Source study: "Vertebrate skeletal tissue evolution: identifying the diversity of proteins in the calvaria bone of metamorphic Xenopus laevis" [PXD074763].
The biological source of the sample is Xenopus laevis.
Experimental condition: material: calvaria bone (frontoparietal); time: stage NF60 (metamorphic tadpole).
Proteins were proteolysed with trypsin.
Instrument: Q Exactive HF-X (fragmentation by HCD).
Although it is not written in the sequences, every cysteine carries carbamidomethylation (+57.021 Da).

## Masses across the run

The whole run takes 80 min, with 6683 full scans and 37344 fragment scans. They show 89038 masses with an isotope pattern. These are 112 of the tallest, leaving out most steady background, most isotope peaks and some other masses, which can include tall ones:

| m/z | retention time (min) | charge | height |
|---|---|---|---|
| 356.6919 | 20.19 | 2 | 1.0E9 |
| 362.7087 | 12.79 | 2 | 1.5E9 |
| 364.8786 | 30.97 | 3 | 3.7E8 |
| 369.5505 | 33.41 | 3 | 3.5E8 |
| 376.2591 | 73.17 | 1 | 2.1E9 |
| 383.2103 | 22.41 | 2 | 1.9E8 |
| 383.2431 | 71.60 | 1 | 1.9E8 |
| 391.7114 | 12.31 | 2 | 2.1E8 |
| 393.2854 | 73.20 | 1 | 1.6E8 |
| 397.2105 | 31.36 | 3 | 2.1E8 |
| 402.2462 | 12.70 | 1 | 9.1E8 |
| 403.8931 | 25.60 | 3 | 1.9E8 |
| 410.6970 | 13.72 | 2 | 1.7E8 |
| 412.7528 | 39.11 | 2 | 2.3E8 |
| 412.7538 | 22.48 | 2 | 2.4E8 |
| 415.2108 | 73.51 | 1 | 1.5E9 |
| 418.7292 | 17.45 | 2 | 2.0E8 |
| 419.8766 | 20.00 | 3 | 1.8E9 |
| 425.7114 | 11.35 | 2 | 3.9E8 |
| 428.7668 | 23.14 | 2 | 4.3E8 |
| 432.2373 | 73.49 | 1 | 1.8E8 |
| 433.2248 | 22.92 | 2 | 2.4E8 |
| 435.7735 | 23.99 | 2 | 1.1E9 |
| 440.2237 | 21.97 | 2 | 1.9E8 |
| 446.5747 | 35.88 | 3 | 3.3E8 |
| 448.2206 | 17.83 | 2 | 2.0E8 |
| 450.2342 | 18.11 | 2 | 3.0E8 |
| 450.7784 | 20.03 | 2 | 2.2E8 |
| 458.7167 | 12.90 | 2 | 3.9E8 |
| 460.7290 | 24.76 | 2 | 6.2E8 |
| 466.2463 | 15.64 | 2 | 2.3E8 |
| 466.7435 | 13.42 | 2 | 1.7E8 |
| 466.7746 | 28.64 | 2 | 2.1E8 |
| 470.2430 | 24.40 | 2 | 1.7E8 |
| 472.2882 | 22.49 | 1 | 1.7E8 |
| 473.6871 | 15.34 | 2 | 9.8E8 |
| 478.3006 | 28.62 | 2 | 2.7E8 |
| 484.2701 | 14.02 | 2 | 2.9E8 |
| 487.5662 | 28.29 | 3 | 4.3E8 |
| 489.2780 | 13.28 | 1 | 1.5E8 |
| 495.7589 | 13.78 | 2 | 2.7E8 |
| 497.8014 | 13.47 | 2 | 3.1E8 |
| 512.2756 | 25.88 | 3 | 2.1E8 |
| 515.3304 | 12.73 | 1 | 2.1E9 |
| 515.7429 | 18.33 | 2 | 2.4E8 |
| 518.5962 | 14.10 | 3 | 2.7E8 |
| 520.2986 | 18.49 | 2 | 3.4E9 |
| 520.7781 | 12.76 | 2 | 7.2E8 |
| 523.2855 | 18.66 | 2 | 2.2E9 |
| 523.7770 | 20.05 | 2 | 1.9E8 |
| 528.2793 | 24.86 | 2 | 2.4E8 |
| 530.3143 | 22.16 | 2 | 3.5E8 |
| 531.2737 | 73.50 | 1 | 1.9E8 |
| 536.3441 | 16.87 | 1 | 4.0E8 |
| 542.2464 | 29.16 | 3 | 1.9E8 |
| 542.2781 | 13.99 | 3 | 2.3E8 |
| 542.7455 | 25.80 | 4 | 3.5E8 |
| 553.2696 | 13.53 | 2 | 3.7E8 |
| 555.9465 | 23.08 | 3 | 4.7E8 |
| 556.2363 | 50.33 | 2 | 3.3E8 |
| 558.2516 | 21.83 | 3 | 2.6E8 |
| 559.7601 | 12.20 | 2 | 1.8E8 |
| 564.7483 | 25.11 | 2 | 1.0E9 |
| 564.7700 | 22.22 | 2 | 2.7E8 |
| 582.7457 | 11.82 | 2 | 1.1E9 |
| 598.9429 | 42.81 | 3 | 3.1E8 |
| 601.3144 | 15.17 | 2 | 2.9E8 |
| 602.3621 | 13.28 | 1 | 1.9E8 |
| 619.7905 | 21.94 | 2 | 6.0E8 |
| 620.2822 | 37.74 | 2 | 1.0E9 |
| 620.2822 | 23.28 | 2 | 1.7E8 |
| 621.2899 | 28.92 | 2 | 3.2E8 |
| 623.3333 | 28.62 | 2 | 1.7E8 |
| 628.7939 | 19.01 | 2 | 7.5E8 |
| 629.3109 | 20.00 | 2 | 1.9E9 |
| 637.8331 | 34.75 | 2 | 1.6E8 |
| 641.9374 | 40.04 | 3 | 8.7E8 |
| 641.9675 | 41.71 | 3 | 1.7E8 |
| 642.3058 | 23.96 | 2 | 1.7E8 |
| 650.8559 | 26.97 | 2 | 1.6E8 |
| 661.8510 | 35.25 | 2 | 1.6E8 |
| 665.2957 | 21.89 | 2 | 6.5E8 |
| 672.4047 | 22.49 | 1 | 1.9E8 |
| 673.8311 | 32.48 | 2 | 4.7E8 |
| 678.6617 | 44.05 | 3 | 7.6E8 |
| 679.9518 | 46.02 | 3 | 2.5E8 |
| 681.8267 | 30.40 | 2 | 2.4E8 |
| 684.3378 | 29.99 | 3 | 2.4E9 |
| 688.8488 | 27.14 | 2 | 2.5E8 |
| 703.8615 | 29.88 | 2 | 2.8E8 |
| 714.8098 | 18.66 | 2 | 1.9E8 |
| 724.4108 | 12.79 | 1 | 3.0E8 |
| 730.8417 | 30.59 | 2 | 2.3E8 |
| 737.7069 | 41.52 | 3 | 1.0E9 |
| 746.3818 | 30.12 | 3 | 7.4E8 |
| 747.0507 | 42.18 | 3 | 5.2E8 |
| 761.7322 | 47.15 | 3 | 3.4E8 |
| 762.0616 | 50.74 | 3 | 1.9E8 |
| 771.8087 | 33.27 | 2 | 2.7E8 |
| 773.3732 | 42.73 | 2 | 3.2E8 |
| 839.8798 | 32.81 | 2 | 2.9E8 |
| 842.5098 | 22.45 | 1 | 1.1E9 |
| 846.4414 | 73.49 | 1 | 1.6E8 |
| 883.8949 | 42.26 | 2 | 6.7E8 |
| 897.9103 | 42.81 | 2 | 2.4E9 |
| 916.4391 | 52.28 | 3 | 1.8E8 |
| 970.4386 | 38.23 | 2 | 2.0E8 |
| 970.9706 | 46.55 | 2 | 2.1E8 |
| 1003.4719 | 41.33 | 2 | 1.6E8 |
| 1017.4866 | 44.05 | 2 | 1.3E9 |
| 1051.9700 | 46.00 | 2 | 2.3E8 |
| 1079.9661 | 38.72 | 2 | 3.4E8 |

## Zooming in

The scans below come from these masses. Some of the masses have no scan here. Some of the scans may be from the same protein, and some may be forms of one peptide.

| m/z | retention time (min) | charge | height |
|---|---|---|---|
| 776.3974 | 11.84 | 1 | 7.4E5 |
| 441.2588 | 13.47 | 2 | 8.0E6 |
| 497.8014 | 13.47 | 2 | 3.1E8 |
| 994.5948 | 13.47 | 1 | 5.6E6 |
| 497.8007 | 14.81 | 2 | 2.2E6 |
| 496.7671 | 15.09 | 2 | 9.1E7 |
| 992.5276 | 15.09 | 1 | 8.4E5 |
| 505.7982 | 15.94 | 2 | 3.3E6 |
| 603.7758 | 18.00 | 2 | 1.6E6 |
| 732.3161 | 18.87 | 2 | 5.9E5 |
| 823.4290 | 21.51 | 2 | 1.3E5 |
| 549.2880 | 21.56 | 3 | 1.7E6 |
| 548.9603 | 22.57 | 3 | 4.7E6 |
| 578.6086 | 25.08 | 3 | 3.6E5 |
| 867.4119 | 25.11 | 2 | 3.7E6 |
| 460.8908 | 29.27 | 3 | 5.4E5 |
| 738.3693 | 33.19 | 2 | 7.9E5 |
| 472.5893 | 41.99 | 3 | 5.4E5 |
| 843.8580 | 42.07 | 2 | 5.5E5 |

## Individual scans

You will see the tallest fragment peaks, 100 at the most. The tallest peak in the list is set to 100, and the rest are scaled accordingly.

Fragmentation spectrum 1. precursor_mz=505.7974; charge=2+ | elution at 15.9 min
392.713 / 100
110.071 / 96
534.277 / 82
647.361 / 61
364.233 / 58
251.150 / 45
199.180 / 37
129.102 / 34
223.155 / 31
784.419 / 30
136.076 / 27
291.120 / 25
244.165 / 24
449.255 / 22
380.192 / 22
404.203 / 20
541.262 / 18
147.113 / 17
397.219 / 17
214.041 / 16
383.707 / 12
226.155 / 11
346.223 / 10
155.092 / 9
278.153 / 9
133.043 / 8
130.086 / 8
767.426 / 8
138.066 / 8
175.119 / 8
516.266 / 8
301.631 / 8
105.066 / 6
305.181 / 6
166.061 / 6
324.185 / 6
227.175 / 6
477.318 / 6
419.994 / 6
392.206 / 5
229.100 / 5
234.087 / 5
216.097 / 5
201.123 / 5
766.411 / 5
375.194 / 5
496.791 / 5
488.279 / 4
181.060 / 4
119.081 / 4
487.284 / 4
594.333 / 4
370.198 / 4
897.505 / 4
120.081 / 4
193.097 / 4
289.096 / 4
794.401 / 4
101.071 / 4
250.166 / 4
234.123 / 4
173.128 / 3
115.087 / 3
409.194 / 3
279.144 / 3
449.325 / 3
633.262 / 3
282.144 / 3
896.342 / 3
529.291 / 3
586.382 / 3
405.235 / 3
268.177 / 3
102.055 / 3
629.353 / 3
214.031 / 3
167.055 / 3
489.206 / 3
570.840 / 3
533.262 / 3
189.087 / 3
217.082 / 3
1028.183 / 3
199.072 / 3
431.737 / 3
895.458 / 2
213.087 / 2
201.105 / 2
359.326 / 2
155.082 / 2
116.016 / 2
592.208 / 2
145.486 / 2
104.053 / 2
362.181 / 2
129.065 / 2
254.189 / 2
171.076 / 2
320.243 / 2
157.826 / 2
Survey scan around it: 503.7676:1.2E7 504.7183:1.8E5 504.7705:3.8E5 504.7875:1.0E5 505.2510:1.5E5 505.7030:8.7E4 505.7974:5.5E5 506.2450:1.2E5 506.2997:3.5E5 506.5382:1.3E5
Interpreted peaks: 110.071 (imm. H); 129.102 (y1-H2O+); 130.086 (y1-NH3+); 147.113 (y1+); 199.180 (a2+); 223.155 (internal-LH-CO); 226.155 (y2-H2O+); 227.175 (b2+); 244.165 (y2+); 251.150 (internal-LH); 291.120 (internal-HH[Oxidation]); 324.185 (y5++); 346.223 (b3-H2O+); 364.233 (b3+); 380.192 (y3-NH3+); 392.713 (y6++); 397.219 (y3+); 404.203 (internal-LHH[Oxidation]); 449.255 (y7++); 449.325 (a4+); 477.318 (b4+); 496.791 (precursor-H2O++); 516.266 (y4-H2O+); 534.277 (y4+); 541.262 (internal-HLHH[Oxidation]); 647.361 (y5+); 767.426 (b6+); 784.419 (y6+); 897.505 (y7+)
Assignment: LLHLHH[Oxidation]PK
Chance of being right: 75%

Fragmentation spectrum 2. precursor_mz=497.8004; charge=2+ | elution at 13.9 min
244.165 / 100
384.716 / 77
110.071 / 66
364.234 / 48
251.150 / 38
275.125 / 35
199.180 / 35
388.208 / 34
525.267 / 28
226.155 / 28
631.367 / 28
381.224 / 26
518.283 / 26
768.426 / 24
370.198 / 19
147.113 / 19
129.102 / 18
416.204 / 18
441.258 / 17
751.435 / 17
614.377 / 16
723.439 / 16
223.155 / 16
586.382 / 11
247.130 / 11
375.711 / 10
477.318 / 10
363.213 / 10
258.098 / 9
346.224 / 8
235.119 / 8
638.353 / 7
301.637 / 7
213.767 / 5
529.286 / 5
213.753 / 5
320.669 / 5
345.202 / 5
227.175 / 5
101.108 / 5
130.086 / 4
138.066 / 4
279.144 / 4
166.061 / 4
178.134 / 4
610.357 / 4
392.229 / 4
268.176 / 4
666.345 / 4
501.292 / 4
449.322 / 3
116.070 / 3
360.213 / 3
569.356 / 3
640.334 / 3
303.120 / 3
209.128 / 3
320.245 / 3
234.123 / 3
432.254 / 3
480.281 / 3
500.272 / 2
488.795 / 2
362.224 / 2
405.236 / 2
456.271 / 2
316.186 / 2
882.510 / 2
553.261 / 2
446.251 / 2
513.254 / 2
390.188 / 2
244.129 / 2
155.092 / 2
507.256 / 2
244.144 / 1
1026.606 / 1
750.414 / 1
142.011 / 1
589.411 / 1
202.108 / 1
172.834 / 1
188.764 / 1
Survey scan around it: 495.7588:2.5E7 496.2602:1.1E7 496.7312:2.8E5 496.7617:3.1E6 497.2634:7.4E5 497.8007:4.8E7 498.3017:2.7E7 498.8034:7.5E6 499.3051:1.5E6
Interpreted peaks: 101.108 (imm. K); 110.071 (imm. H); 129.102 (y1-H2O+); 130.086 (y1-NH3+); 147.113 (y1+); 199.180 (a2+); 223.155 (internal-LH-CO); 226.155 (y2-H2O+); 227.175 (b2+); 235.119 (internal-HP); 244.165 (y2+); 247.130 (internal-HH-CO); 251.150 (internal-LH); 275.125 (internal-HH); 316.186 (y5++); 346.224 (b3-H2O+); 363.213 (y3-H2O+); 364.234 (b3+); 381.224 (y3+); 384.716 (y6++); 388.208 (internal-HLH); 441.258 (y7++); 449.322 (a4+); 477.318 (b4+); 488.795 (precursor-H2O++); 500.272 (y4-H2O+); 501.292 (internal-LHLH); 518.283 (y4+); 525.267 (internal-HLHH); 586.382 (a5+); 614.377 (b5+); 631.367 (y5+); 723.439 (a6+); 751.435 (b6+); 768.426 (y6+)
Assignment: LLHLHHPK
Chance of being right: 99%

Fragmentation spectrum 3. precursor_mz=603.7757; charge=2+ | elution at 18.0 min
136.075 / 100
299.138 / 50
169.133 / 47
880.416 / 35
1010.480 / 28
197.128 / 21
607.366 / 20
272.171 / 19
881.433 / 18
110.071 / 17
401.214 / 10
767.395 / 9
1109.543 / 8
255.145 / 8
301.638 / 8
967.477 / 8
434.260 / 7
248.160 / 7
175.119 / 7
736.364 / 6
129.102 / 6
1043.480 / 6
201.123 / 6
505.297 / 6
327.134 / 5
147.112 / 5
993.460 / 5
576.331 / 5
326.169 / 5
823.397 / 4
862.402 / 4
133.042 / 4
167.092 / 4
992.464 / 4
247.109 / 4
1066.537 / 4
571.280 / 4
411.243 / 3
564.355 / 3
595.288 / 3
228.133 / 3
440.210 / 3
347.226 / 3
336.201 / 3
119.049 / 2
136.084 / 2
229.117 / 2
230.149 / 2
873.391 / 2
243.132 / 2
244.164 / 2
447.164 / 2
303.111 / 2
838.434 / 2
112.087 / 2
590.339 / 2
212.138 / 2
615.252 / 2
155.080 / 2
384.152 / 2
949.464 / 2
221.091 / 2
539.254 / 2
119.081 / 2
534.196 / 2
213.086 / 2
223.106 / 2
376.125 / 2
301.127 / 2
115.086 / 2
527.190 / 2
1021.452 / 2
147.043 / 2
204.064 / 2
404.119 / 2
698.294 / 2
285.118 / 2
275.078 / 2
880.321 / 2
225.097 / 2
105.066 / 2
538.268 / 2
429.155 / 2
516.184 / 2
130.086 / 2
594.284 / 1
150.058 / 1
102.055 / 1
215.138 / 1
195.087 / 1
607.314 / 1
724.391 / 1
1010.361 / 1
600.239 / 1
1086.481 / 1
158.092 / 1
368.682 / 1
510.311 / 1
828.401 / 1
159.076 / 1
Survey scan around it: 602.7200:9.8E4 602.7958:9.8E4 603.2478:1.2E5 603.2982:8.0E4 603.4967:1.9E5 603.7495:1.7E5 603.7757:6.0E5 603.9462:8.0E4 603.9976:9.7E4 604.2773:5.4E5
Interpreted peaks: 129.102 (y1-H2O+); 130.086 (y1-NH3+); 133.042 (imm. C(cam)); 136.075 (imm. Y); 147.112 (y1+); 230.149 (y2-H2O+); 248.160 (y2+); 299.138 (a2+); 303.111 (internal-CAA); 327.134 (b2+); 347.226 (y3+); 368.682 (y7++); 376.125 (internal-GSCA); 384.152 (b3+); 434.260 (y4+); 505.297 (y5+); 576.331 (y6+); 736.364 (y7+); 823.397 (y8+); 862.402 (y9-H2O+); 880.416 (y9+); 1043.480 (y10+)
Assignment: YYGSCAASVTK
Chance of being right: 99%

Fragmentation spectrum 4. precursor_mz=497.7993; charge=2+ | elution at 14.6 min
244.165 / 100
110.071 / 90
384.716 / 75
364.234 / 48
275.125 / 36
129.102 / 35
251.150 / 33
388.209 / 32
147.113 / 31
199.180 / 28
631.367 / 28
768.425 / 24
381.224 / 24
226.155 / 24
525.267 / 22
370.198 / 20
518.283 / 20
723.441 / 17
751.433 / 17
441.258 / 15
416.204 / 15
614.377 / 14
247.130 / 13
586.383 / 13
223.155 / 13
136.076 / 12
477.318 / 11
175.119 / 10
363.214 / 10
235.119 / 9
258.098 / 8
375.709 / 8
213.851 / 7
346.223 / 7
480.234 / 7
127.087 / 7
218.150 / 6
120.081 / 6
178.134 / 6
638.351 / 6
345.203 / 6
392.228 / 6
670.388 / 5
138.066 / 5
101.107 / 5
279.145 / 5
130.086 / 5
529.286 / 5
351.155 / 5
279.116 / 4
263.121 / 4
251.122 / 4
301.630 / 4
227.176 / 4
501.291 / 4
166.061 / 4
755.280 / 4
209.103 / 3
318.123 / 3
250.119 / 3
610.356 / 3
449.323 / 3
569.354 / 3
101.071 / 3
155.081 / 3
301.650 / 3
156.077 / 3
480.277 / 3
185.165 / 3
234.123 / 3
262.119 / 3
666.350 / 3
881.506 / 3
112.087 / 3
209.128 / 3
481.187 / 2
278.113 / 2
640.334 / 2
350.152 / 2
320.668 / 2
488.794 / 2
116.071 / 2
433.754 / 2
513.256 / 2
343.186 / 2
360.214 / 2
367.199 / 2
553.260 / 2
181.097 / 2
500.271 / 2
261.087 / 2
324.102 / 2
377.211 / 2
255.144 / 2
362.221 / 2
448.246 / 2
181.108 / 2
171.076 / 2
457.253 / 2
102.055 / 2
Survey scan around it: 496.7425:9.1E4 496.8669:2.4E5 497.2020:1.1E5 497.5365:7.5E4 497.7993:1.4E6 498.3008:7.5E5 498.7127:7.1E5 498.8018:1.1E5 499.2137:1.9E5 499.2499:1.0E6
The same precursor as scan 2. The peaks in common include scan 2's y1+, y2+, y3+, y4+, y5+, y6+, y6++ and y7++.
Interpreted peaks: 101.107 (imm. K); 110.071 (imm. H); 129.102 (y1-H2O+); 130.086 (y1-NH3+); 147.113 (y1+); 199.180 (a2+); 223.155 (internal-LH-CO); 226.155 (y2-H2O+); 227.176 (b2+); 235.119 (internal-HP); 244.165 (y2+); 247.130 (internal-HH-CO); 251.150 (internal-LH); 275.125 (internal-HH); 346.223 (b3-H2O+); 363.214 (y3-H2O+); 364.234 (b3+); 381.224 (y3+); 384.716 (y6++); 388.209 (internal-HLH); 441.258 (y7++); 449.323 (a4+); 477.318 (b4+); 488.794 (precursor-H2O++); 500.271 (y4-H2O+); 501.291 (internal-LHLH); 518.283 (y4+); 525.267 (internal-HLHH); 586.383 (a5+); 614.377 (b5+); 631.367 (y5+); 723.441 (a6+); 751.433 (b6+); 768.425 (y6+); 881.506 (y7+)
Assignment: LLHLHHPK
Chance of being right: 99%

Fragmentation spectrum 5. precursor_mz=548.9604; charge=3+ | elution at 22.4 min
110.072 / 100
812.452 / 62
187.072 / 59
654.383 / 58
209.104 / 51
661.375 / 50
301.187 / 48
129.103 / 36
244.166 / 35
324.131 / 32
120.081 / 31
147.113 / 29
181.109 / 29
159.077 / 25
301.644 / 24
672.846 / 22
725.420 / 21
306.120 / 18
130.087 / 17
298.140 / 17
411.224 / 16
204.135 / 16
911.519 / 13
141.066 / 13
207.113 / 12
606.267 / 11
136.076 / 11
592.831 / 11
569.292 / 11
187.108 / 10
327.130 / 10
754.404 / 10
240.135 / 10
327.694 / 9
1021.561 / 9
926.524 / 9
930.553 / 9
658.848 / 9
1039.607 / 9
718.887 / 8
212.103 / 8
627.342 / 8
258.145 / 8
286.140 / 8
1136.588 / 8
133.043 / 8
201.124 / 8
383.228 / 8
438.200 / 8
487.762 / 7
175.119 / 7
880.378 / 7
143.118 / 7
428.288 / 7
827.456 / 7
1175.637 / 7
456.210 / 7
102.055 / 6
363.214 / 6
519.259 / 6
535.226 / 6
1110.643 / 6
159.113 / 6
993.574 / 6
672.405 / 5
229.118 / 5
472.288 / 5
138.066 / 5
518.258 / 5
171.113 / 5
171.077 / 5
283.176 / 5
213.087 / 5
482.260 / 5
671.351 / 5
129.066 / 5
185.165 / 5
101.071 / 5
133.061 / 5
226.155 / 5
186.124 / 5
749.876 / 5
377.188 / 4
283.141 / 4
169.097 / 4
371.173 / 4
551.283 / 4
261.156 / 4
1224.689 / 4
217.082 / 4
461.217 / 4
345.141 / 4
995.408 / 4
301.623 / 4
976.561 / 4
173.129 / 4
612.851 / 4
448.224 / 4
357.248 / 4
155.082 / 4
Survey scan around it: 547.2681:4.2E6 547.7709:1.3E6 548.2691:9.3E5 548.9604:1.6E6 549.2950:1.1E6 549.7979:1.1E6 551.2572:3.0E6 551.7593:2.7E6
Interpreted peaks: 110.072 (imm. H); 129.103 (y1-H2O+); 130.087 (y1-NH3+); 133.043 (imm. C(cam)); 147.113 (y1+); 155.082 (internal-PG); 159.077 (internal-AD-CO); 181.109 (a2+); 186.124 (y2-H2O+); 187.072 (internal-AD); 187.108 (y2-NH3+); 204.135 (y2+); 209.104 (b2+); 212.103 (internal-PN); 213.087 (internal-DP); 283.141 (internal-PNA); 283.176 (y3-H2O+); 301.187 (y3+); 306.120 (b3-H2O+); 324.131 (b3+); 327.130 (internal-DPN); 371.173 (internal-PLC); 461.217 (y4+); 487.762 (b9++); 535.226 (b5+); 592.831 (b11++); 606.267 (b6+); 612.851 (y11++); 661.375 (y12++); 671.351 (y6+); 672.846 (b12++); 718.887 (y13++); 749.876 (b14++); 754.404 (y14++); 827.456 (y7+); 926.524 (y8+); 1039.607 (y9+); 1110.643 (y10+); 1224.689 (y11+)
Assignment: HADPNALVRPLCPGK
Chance of being right: 99%

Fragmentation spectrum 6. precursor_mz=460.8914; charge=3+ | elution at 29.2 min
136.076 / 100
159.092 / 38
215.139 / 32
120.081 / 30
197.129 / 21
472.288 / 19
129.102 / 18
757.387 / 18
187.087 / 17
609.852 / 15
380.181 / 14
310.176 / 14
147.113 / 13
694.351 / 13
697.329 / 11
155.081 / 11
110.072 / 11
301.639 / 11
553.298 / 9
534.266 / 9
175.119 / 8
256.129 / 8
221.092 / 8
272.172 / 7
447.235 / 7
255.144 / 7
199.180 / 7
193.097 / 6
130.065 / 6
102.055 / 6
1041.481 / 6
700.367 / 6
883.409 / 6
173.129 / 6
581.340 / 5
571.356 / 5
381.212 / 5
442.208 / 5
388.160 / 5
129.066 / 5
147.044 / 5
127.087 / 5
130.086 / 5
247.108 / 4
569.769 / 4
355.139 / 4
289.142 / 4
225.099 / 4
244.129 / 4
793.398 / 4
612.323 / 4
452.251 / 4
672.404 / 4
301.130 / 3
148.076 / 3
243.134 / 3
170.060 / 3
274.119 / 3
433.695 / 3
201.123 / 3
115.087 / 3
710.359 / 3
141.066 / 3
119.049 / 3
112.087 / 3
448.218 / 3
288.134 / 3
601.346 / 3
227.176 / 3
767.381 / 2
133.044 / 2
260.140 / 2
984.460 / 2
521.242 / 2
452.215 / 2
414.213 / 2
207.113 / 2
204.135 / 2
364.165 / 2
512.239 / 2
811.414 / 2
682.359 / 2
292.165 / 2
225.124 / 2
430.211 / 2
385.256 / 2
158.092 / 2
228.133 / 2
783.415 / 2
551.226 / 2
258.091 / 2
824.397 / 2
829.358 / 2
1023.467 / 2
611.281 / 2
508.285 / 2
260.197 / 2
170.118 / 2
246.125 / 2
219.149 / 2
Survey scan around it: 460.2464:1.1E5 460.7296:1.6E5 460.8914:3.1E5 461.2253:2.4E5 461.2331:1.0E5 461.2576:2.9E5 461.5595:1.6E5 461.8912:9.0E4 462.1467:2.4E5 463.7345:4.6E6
Interpreted peaks: 102.055 (a1+); 110.072 (imm. H); 127.087 (internal-PG-CO); 129.102 (y1-H2O+); 130.086 (y1-NH3+); 136.076 (imm. Y); 147.113 (y1+); 155.081 (internal-PG); 159.092 (imm. W); 215.139 (a2+); 225.099 (internal-SH); 225.124 (b2-H2O+); 243.134 (b2+); 256.129 (internal-PGT); 260.140 (internal-TW-CO); 288.134 (internal-TW); 292.165 (y2-H2O+); 301.130 (internal-HY); 310.176 (y2+); 380.181 (y9+++); 388.160 (internal-YSH); 430.211 (y3-NH3+); 433.695 (y6-NH3++); 442.208 (y6++); 447.235 (y3+); 512.239 (y8-H2O++); 521.242 (y8++); 534.266 (y4+); 551.226 (internal-YSHY); 569.769 (y9++); 697.329 (y5+); 883.409 (y6+); 984.460 (y7+); 1023.467 (y8-H2O+); 1041.481 (y8+)
Assignment: ELPGTWYSHYK
Chance of being right: 99%

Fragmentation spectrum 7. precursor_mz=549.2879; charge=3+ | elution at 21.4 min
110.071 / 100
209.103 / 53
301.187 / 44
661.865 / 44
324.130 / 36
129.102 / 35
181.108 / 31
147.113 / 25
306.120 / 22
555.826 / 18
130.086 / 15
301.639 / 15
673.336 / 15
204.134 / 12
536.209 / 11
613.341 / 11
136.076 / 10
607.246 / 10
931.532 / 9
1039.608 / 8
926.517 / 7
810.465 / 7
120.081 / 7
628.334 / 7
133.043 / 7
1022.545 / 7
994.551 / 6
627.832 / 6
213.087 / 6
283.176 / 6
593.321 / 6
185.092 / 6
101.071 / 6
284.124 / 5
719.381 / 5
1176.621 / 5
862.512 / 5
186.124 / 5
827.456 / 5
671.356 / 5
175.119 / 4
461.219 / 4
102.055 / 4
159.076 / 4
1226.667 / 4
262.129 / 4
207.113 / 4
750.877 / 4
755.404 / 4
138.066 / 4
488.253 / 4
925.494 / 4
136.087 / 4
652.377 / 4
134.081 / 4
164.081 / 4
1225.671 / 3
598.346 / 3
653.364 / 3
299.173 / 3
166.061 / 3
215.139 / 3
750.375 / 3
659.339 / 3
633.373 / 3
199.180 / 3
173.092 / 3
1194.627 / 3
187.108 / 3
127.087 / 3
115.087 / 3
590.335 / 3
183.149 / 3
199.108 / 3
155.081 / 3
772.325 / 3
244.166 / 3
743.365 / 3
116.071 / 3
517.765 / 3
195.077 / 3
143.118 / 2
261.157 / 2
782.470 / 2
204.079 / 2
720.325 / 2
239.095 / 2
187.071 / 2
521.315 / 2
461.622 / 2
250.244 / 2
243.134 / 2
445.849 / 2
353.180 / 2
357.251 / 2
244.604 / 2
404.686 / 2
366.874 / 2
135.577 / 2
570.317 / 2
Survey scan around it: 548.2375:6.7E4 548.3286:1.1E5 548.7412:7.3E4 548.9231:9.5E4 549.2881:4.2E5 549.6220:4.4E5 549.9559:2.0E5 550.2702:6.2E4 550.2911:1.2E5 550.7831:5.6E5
Against scan 5, this peptide measures about 0.98 Da heavier. Recurring here: that scan's y1+, y2+, y3+, y4+, y6+, y7+, y8+ and y9+. Moved by the same mass, divided by the ion's charge: that scan's b5+ to 536.209, b6+ to 607.246, b9++ to 488.253, b11++ to 593.321, b12++ to 673.336.
Interpreted peaks: 110.071 (imm. H); 127.087 (internal-PG-CO); 129.102 (y1-H2O+); 130.086 (y1-NH3+); 133.043 (imm. C(cam)); 147.113 (y1+); 155.081 (internal-PG); 159.076 (internal-AD-CO); 181.108 (a2+); 185.092 (internal-DP-CO); 186.124 (y2-H2O+); 187.071 (internal-AD); 187.108 (y2-NH3+); 204.134 (y2+); 209.103 (b2+); 213.087 (internal-DP); 283.176 (y3-H2O+); 284.124 (internal-ADP); 301.187 (y3+); 306.120 (b3-H2O+); 324.130 (b3+); 461.219 (y4+); 488.253 (b9++); 536.209 (b5+); 555.826 (y10++); 593.321 (b11++); 607.246 (b6+); 613.341 (y11++); 652.377 (internal-PN[Deamidated]ALVR); 661.865 (y12++); 671.356 (y6+); 673.336 (b12++); 719.381 (y13++); 720.325 (b7+); 750.375 (b14++); 750.877 (b14++ isotope); 827.456 (y7+); 926.517 (y8+); 1039.608 (y9+); 1225.671 (y11+); 1226.667 (y11+ isotope)
Assignment: HADPN[Deamidated]ALVRPLCPGK
Chance of being right: 99%

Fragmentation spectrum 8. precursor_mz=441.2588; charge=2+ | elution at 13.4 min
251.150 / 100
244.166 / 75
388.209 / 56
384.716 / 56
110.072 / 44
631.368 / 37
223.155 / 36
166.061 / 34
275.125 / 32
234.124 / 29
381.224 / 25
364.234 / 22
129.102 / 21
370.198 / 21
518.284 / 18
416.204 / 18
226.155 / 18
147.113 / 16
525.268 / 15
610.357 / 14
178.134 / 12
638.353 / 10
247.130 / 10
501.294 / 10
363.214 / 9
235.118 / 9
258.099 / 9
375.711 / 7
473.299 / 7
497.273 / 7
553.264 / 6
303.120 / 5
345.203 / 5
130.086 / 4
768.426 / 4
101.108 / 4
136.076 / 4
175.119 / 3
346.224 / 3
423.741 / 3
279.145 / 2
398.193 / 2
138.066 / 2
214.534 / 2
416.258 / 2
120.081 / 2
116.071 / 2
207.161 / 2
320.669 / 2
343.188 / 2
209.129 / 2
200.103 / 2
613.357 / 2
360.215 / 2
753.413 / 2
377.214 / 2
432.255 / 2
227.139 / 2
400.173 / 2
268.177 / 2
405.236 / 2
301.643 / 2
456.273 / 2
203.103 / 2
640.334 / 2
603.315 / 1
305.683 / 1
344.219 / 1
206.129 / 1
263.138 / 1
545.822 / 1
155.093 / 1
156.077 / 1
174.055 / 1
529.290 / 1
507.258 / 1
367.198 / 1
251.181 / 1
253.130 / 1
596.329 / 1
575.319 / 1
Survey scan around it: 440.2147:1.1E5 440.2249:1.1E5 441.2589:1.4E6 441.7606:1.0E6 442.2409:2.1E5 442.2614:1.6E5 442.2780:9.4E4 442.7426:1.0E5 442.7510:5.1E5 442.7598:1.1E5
Against scan 4, the neutral mass is about 113.08 Da lighter. Recurring here: that scan's y1+, y2+, y3+, y4+, y5+, y6+ and y6++. Moved by the same mass: that scan's b3+ to 251.150 (b2+ here), b4+ to 364.234 (b3+ here), b5+ to 501.294 (b4+ here), b6+ to 638.353 (b5+ here).
Interpreted peaks: 101.108 (imm. K); 110.072 (imm. H); 129.102 (y1-H2O+); 130.086 (y1-NH3+); 147.113 (y1+); 223.155 (a2+); 226.155 (y2-H2O+); 227.139 (y2-NH3+); 235.118 (internal-HP); 244.166 (y2+); 247.130 (internal-HH-CO); 251.150 (b2+); 275.125 (internal-HH); 346.224 (b3-H2O+); 363.214 (y3-H2O+); 364.234 (b3+); 381.224 (y3+); 384.716 (y6++); 388.209 (internal-HLH); 432.255 (precursor-H2O++); 473.299 (a4+); 501.294 (b4+); 518.284 (y4+); 525.268 (internal-HLHH); 610.357 (a5+); 631.368 (y5+); 638.353 (b5+); 768.426 (y6+)
Assignment: LHLHHPK
Chance of being right: 99%

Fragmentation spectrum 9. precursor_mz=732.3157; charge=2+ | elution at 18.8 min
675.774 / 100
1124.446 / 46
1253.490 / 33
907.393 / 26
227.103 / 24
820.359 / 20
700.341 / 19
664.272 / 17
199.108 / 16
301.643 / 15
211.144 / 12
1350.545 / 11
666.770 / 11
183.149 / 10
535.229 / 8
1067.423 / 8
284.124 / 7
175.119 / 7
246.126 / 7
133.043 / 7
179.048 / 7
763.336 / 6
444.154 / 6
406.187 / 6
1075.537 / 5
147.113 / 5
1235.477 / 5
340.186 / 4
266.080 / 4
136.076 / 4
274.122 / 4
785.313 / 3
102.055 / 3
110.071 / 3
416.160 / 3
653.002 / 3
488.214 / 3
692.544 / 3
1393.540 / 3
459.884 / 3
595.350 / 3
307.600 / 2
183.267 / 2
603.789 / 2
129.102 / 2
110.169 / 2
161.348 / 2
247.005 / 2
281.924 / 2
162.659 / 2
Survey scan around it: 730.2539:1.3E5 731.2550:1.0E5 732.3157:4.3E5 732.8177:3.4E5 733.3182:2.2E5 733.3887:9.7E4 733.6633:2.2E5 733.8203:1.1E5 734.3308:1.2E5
Interpreted peaks: 102.055 (imm. E); 133.043 (imm. C(cam)); 175.119 (y1+); 183.149 (a2+); 199.108 (internal-PE-CO); 211.144 (b2+); 227.103 (internal-PE); 284.124 (internal-PEG); 340.186 (b3+); 406.187 (y3+); 444.154 (internal-PEGC); 535.229 (y4+); 664.272 (y5+); 666.770 (y12-H2O++); 675.774 (y12++); 763.336 (y6+); 820.359 (y7+); 907.393 (y8+); 1067.423 (y9+); 1124.446 (y10+); 1235.477 (y11-H2O+); 1253.490 (y11+); 1350.545 (y12+)
Assignment: IPEGCSGVEECAR
Chance of being right: 99%

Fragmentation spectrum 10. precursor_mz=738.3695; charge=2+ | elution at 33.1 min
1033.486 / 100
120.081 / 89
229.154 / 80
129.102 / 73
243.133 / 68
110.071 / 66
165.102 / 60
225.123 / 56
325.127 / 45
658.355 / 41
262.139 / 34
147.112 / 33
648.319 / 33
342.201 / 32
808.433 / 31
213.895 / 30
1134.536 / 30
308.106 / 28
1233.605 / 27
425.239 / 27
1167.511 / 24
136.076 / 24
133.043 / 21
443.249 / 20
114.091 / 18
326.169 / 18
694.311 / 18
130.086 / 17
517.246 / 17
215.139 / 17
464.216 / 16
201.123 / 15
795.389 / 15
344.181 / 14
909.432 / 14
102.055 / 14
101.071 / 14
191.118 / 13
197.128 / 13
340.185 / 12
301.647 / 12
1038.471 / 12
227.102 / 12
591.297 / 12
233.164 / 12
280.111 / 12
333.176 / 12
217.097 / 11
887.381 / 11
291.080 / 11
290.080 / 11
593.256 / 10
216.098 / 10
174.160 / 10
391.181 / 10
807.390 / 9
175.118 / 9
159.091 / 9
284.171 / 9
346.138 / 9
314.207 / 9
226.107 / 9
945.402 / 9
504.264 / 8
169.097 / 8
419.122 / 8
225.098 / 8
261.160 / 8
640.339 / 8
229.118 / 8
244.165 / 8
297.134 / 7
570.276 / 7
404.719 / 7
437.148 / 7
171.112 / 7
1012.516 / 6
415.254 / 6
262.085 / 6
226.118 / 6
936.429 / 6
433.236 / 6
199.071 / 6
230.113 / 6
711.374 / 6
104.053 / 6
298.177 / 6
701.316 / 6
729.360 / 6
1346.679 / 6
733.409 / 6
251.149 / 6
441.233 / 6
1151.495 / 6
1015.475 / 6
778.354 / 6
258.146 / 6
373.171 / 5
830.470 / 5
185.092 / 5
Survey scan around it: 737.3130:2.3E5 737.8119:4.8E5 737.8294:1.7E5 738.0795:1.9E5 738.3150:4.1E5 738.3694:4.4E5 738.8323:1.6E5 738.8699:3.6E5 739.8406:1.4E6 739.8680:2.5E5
Interpreted peaks: none
Assignment: not identified

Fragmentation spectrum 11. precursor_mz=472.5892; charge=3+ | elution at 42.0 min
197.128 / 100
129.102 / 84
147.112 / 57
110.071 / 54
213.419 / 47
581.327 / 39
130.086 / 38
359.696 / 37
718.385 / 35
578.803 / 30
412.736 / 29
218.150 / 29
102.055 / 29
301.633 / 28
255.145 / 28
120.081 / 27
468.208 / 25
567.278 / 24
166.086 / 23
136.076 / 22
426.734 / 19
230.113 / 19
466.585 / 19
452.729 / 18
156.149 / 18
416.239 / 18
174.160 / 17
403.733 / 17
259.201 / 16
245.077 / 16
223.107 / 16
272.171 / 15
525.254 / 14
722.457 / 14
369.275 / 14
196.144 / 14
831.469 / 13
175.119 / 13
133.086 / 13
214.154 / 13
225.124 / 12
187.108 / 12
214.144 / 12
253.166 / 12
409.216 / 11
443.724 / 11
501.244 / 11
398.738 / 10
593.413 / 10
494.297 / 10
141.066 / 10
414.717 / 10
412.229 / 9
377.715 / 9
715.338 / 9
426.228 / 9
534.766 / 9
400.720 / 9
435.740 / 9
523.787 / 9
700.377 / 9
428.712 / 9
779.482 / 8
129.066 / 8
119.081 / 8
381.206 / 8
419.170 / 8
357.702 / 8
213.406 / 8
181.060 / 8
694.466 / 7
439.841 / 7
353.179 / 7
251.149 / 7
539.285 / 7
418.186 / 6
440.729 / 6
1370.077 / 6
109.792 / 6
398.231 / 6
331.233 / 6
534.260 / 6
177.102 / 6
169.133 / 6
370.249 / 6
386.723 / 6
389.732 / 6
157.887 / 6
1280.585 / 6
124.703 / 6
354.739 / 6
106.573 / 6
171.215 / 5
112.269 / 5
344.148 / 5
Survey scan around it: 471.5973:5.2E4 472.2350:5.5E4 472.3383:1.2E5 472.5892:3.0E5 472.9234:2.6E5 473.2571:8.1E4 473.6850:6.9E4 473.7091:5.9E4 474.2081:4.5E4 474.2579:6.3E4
Interpreted peaks: 102.055 (imm. E); 110.071 (imm. H); 129.102 (y1-H2O+); 130.086 (y1-NH3+); 136.076 (imm. Y); 147.112 (y1+); 214.154 (a2+); 218.150 (y2+); 225.124 (b2-NH3+); 331.233 (y3+); 353.179 (b3-H2O+); 359.696 (y6++); 409.216 (b7-H2O++); 416.239 (y7++); 452.729 (b8-H2O++); 466.585 (precursor-H2O+++); 468.208 (b4-H2O+); 494.297 (y4+); 501.244 (internal-LHSY); 534.260 (b9-H2O++); 567.278 (b5-H2O+); 578.803 (y10-H2O++); 581.327 (y5+); 700.377 (y6-H2O+); 718.385 (y6+); 831.469 (y7+)
Assignment: QLEDVLHSYLAK
Chance of being right: 99%

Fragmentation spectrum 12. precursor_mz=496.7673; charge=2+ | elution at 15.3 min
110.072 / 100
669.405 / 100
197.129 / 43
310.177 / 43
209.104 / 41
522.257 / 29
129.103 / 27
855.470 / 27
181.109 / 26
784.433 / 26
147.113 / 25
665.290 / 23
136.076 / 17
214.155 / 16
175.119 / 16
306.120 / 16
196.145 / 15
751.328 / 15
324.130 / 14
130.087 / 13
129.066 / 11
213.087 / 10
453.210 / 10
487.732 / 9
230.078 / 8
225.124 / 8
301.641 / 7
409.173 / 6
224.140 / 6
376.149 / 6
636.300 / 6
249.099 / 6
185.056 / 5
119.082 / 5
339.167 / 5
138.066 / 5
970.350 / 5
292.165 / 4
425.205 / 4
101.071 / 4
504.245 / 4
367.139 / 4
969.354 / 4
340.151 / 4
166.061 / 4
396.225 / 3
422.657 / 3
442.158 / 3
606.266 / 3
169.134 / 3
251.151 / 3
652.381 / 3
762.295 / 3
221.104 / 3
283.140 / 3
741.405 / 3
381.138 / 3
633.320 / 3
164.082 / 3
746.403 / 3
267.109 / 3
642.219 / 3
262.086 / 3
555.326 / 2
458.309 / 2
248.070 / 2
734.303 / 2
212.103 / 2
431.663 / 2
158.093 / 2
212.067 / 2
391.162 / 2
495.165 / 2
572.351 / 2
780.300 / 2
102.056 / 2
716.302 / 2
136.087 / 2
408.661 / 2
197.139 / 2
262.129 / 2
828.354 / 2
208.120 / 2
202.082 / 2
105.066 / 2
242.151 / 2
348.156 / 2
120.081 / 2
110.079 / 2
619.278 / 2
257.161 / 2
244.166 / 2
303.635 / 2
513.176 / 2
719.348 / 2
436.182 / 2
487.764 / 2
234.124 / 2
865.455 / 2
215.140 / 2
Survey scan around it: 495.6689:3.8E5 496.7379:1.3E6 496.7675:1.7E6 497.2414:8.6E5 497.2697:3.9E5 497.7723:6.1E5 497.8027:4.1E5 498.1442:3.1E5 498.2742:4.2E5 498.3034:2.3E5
Against scan 5, the neutral mass is about 652.34 Da lighter. The peaks in common include scan 5's b2+, b3+ and b6+. Moved by the same mass: scan 5's y7+ to 175.119 (y1+ here), y10+ to 458.309 (y4+ here), y11+ to 572.351 (y5+ here).
Interpreted peaks: 110.072 (imm. H); 158.093 (y1-NH3+); 175.119 (y1+); 181.109 (a2+); 209.104 (b2+); 212.103 (internal-PN); 213.087 (internal-DP); 257.161 (y2-NH3+); 283.140 (internal-PNA); 303.635 (b6++); 306.120 (b3-H2O+); 324.130 (b3+); 396.225 (internal-PNAL); 458.309 (y4+); 487.764 (precursor-H2O++); 555.326 (y5-NH3+); 572.351 (y5+); 606.266 (b6+); 652.381 (y6-NH3+); 669.405 (y6+); 719.348 (b7+); 784.433 (y7+); 855.470 (y8+)
Assignment: HADPNALVR
Chance of being right: 99%

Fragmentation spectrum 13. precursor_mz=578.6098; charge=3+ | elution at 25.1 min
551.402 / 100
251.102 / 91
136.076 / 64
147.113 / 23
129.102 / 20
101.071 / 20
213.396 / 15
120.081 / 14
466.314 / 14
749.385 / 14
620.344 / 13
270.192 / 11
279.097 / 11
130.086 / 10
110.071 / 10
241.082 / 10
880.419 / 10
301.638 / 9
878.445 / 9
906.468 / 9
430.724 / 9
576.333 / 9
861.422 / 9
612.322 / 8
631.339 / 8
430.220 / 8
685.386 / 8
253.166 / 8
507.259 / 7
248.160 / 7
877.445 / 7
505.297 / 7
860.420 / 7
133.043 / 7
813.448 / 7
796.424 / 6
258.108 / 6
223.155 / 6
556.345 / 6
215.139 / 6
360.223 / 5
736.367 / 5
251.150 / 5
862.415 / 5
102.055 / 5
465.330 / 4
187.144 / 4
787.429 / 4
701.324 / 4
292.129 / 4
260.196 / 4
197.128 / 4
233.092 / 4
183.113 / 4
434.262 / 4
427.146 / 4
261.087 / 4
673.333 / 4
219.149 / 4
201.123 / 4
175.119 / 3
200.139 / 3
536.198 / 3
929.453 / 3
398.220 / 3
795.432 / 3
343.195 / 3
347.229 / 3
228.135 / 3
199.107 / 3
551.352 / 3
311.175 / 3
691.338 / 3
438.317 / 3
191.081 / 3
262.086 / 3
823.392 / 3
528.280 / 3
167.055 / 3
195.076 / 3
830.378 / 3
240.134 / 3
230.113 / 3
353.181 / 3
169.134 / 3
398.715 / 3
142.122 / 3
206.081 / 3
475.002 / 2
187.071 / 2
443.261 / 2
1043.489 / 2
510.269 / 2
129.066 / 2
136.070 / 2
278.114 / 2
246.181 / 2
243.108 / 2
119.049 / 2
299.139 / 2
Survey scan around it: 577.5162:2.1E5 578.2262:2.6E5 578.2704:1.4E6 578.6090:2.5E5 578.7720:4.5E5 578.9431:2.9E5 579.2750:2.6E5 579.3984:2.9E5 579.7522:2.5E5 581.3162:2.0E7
Against scan 3, the neutral mass is about 527.27 Da heavier. The peaks in common include that scan's y3+, y4+, y5+, y6+, y7+, y8+, y9+ and y10+.
Interpreted peaks: 101.071 (imm. Q); 129.102 (y1-H2O+); 130.086 (y1-NH3+); 133.043 (imm. C(cam)); 136.076 (imm. Y); 147.113 (y1+); 187.144 (a2+); 197.128 (b2-H2O+); 215.139 (b2+); 230.113 (internal-AAS); 243.108 (internal-GQG); 248.160 (y2+); 292.129 (internal-GAY); 347.229 (y3+); 434.262 (y4+); 505.297 (y5+); 510.269 (b6-H2O+); 528.280 (b6+); 576.333 (y6+); 673.333 (b7-H2O+); 691.338 (b7+); 736.367 (y7+); 823.392 (y8+); 862.415 (y9-H2O+); 880.419 (y9+); 1043.489 (y10+)
Assignment: LTGQGAYYGSCAASVTK
Chance of being right: 99%

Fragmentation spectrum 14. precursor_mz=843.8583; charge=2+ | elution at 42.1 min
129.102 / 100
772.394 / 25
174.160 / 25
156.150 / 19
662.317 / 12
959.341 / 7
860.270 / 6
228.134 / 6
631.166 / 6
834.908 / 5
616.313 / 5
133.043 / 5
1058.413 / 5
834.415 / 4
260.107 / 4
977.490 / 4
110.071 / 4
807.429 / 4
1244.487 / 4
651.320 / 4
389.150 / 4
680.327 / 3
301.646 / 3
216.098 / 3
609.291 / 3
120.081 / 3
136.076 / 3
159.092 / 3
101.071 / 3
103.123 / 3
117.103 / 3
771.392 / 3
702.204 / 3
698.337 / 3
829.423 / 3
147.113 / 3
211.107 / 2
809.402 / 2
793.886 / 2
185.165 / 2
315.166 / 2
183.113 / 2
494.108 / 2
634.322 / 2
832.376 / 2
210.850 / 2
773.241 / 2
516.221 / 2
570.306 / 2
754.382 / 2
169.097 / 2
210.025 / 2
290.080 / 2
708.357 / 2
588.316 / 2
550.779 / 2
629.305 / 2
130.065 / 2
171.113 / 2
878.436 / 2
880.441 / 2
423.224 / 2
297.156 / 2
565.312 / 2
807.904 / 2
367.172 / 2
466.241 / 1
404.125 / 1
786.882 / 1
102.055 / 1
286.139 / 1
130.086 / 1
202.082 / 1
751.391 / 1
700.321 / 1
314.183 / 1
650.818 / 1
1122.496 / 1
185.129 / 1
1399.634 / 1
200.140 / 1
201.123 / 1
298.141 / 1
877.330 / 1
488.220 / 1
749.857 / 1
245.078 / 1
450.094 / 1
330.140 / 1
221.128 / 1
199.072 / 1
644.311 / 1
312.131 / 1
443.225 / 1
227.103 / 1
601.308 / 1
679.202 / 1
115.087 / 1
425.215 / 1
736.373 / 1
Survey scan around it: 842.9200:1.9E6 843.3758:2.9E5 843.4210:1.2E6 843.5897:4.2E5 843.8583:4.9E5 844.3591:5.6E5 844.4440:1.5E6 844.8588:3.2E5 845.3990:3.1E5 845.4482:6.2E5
Interpreted peaks: 101.071 (imm. Q); 102.055 (imm. E); 133.043 (imm. C(cam)); 136.076 (imm. Y); 159.092 (imm. W); 297.156 (b3-H2O+); 298.141 (b3-NH3+); 315.166 (b3+); 425.215 (b4-H2O+); 443.225 (b4+); 601.308 (a5+); 629.305 (b5+); 1058.413 (y8+); 1244.487 (y9+)
Assignment: KEGQWDCDACYVR
Chance of being right: 85%

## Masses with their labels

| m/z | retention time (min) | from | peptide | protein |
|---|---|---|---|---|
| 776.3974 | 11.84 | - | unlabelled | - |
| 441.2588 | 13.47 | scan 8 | LHLHHPK | Cystatin fetuin-A-type domain-containing protein (A0A974CTW0) |
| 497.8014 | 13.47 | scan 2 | LLHLHHPK | Cystatin fetuin-A-type domain-containing protein (A0A974CTW0) |
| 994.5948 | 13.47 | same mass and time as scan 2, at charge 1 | LLHLHHPK | Cystatin fetuin-A-type domain-containing protein (A0A974CTW0) |
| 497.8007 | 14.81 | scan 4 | LLHLHHPK | Cystatin fetuin-A-type domain-containing protein (A0A974CTW0) |
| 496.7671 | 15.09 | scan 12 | HADPNALVR | Cystatin fetuin-A-type domain-containing protein (A0A974CTW0) |
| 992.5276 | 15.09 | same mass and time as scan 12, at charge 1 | HADPNALVR | Cystatin fetuin-A-type domain-containing protein (A0A974CTW0) |
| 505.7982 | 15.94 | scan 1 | LLHLHH[Oxidation]PK (uncertain) | Cystatin fetuin-A-type domain-containing protein (A0A974CTW0), if the peptide is right |
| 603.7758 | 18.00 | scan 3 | YYGSCAASVTK | Cystatin fetuin-A-type domain-containing protein (A0A974CTW0) |
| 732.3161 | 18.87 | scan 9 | IPEGCSGVEECAR | pbxip1.L |
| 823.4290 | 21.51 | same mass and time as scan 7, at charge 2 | HADPN[Deamidated]ALVRPLCPGK | Cystatin fetuin-A-type domain-containing protein (A0A974CTW0) |
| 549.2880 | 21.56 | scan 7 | HADPN[Deamidated]ALVRPLCPGK | Cystatin fetuin-A-type domain-containing protein (A0A974CTW0) |
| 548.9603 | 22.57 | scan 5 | HADPNALVRPLCPGK | Cystatin fetuin-A-type domain-containing protein (A0A974CTW0) |
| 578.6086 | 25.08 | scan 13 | LTGQGAYYGSCAASVTK | Cystatin fetuin-A-type domain-containing protein (A0A974CTW0) |
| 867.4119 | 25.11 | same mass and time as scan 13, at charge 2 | LTGQGAYYGSCAASVTK | Cystatin fetuin-A-type domain-containing protein (A0A974CTW0) |
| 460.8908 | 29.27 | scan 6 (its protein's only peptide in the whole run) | ELPGTWYSHYK | Fibrillar collagen NC1 domain-containing protein (A0A974C610) (rests on one peptide) |
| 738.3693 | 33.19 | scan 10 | unlabelled | - |
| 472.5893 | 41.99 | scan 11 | QLEDVLHSYLAK | pbxip1.L |
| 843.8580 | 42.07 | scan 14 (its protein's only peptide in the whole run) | KEGQWDCDACYVR | ranbp2.L (rests on one peptide) |

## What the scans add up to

- Scans 2, 3, 4, 5, 7, 8, 12 and 13: 6 peptides of Cystatin fetuin-A-type domain-containing protein (XELAEV_18029649mg, A0A974CTW0). These scans cover residues 240-256, 319-326 and 337-351 of its 355 residues. Scan 1 may belong here too.
- Scans 9 and 11: 2 peptides of Pre-B-cell leukemia transcription factor-interacting protein 1 isoform X1 (pbxip1.L, A0A1L8FDD5). These scans cover residues 627-639 and 657-668 of its 975 residues.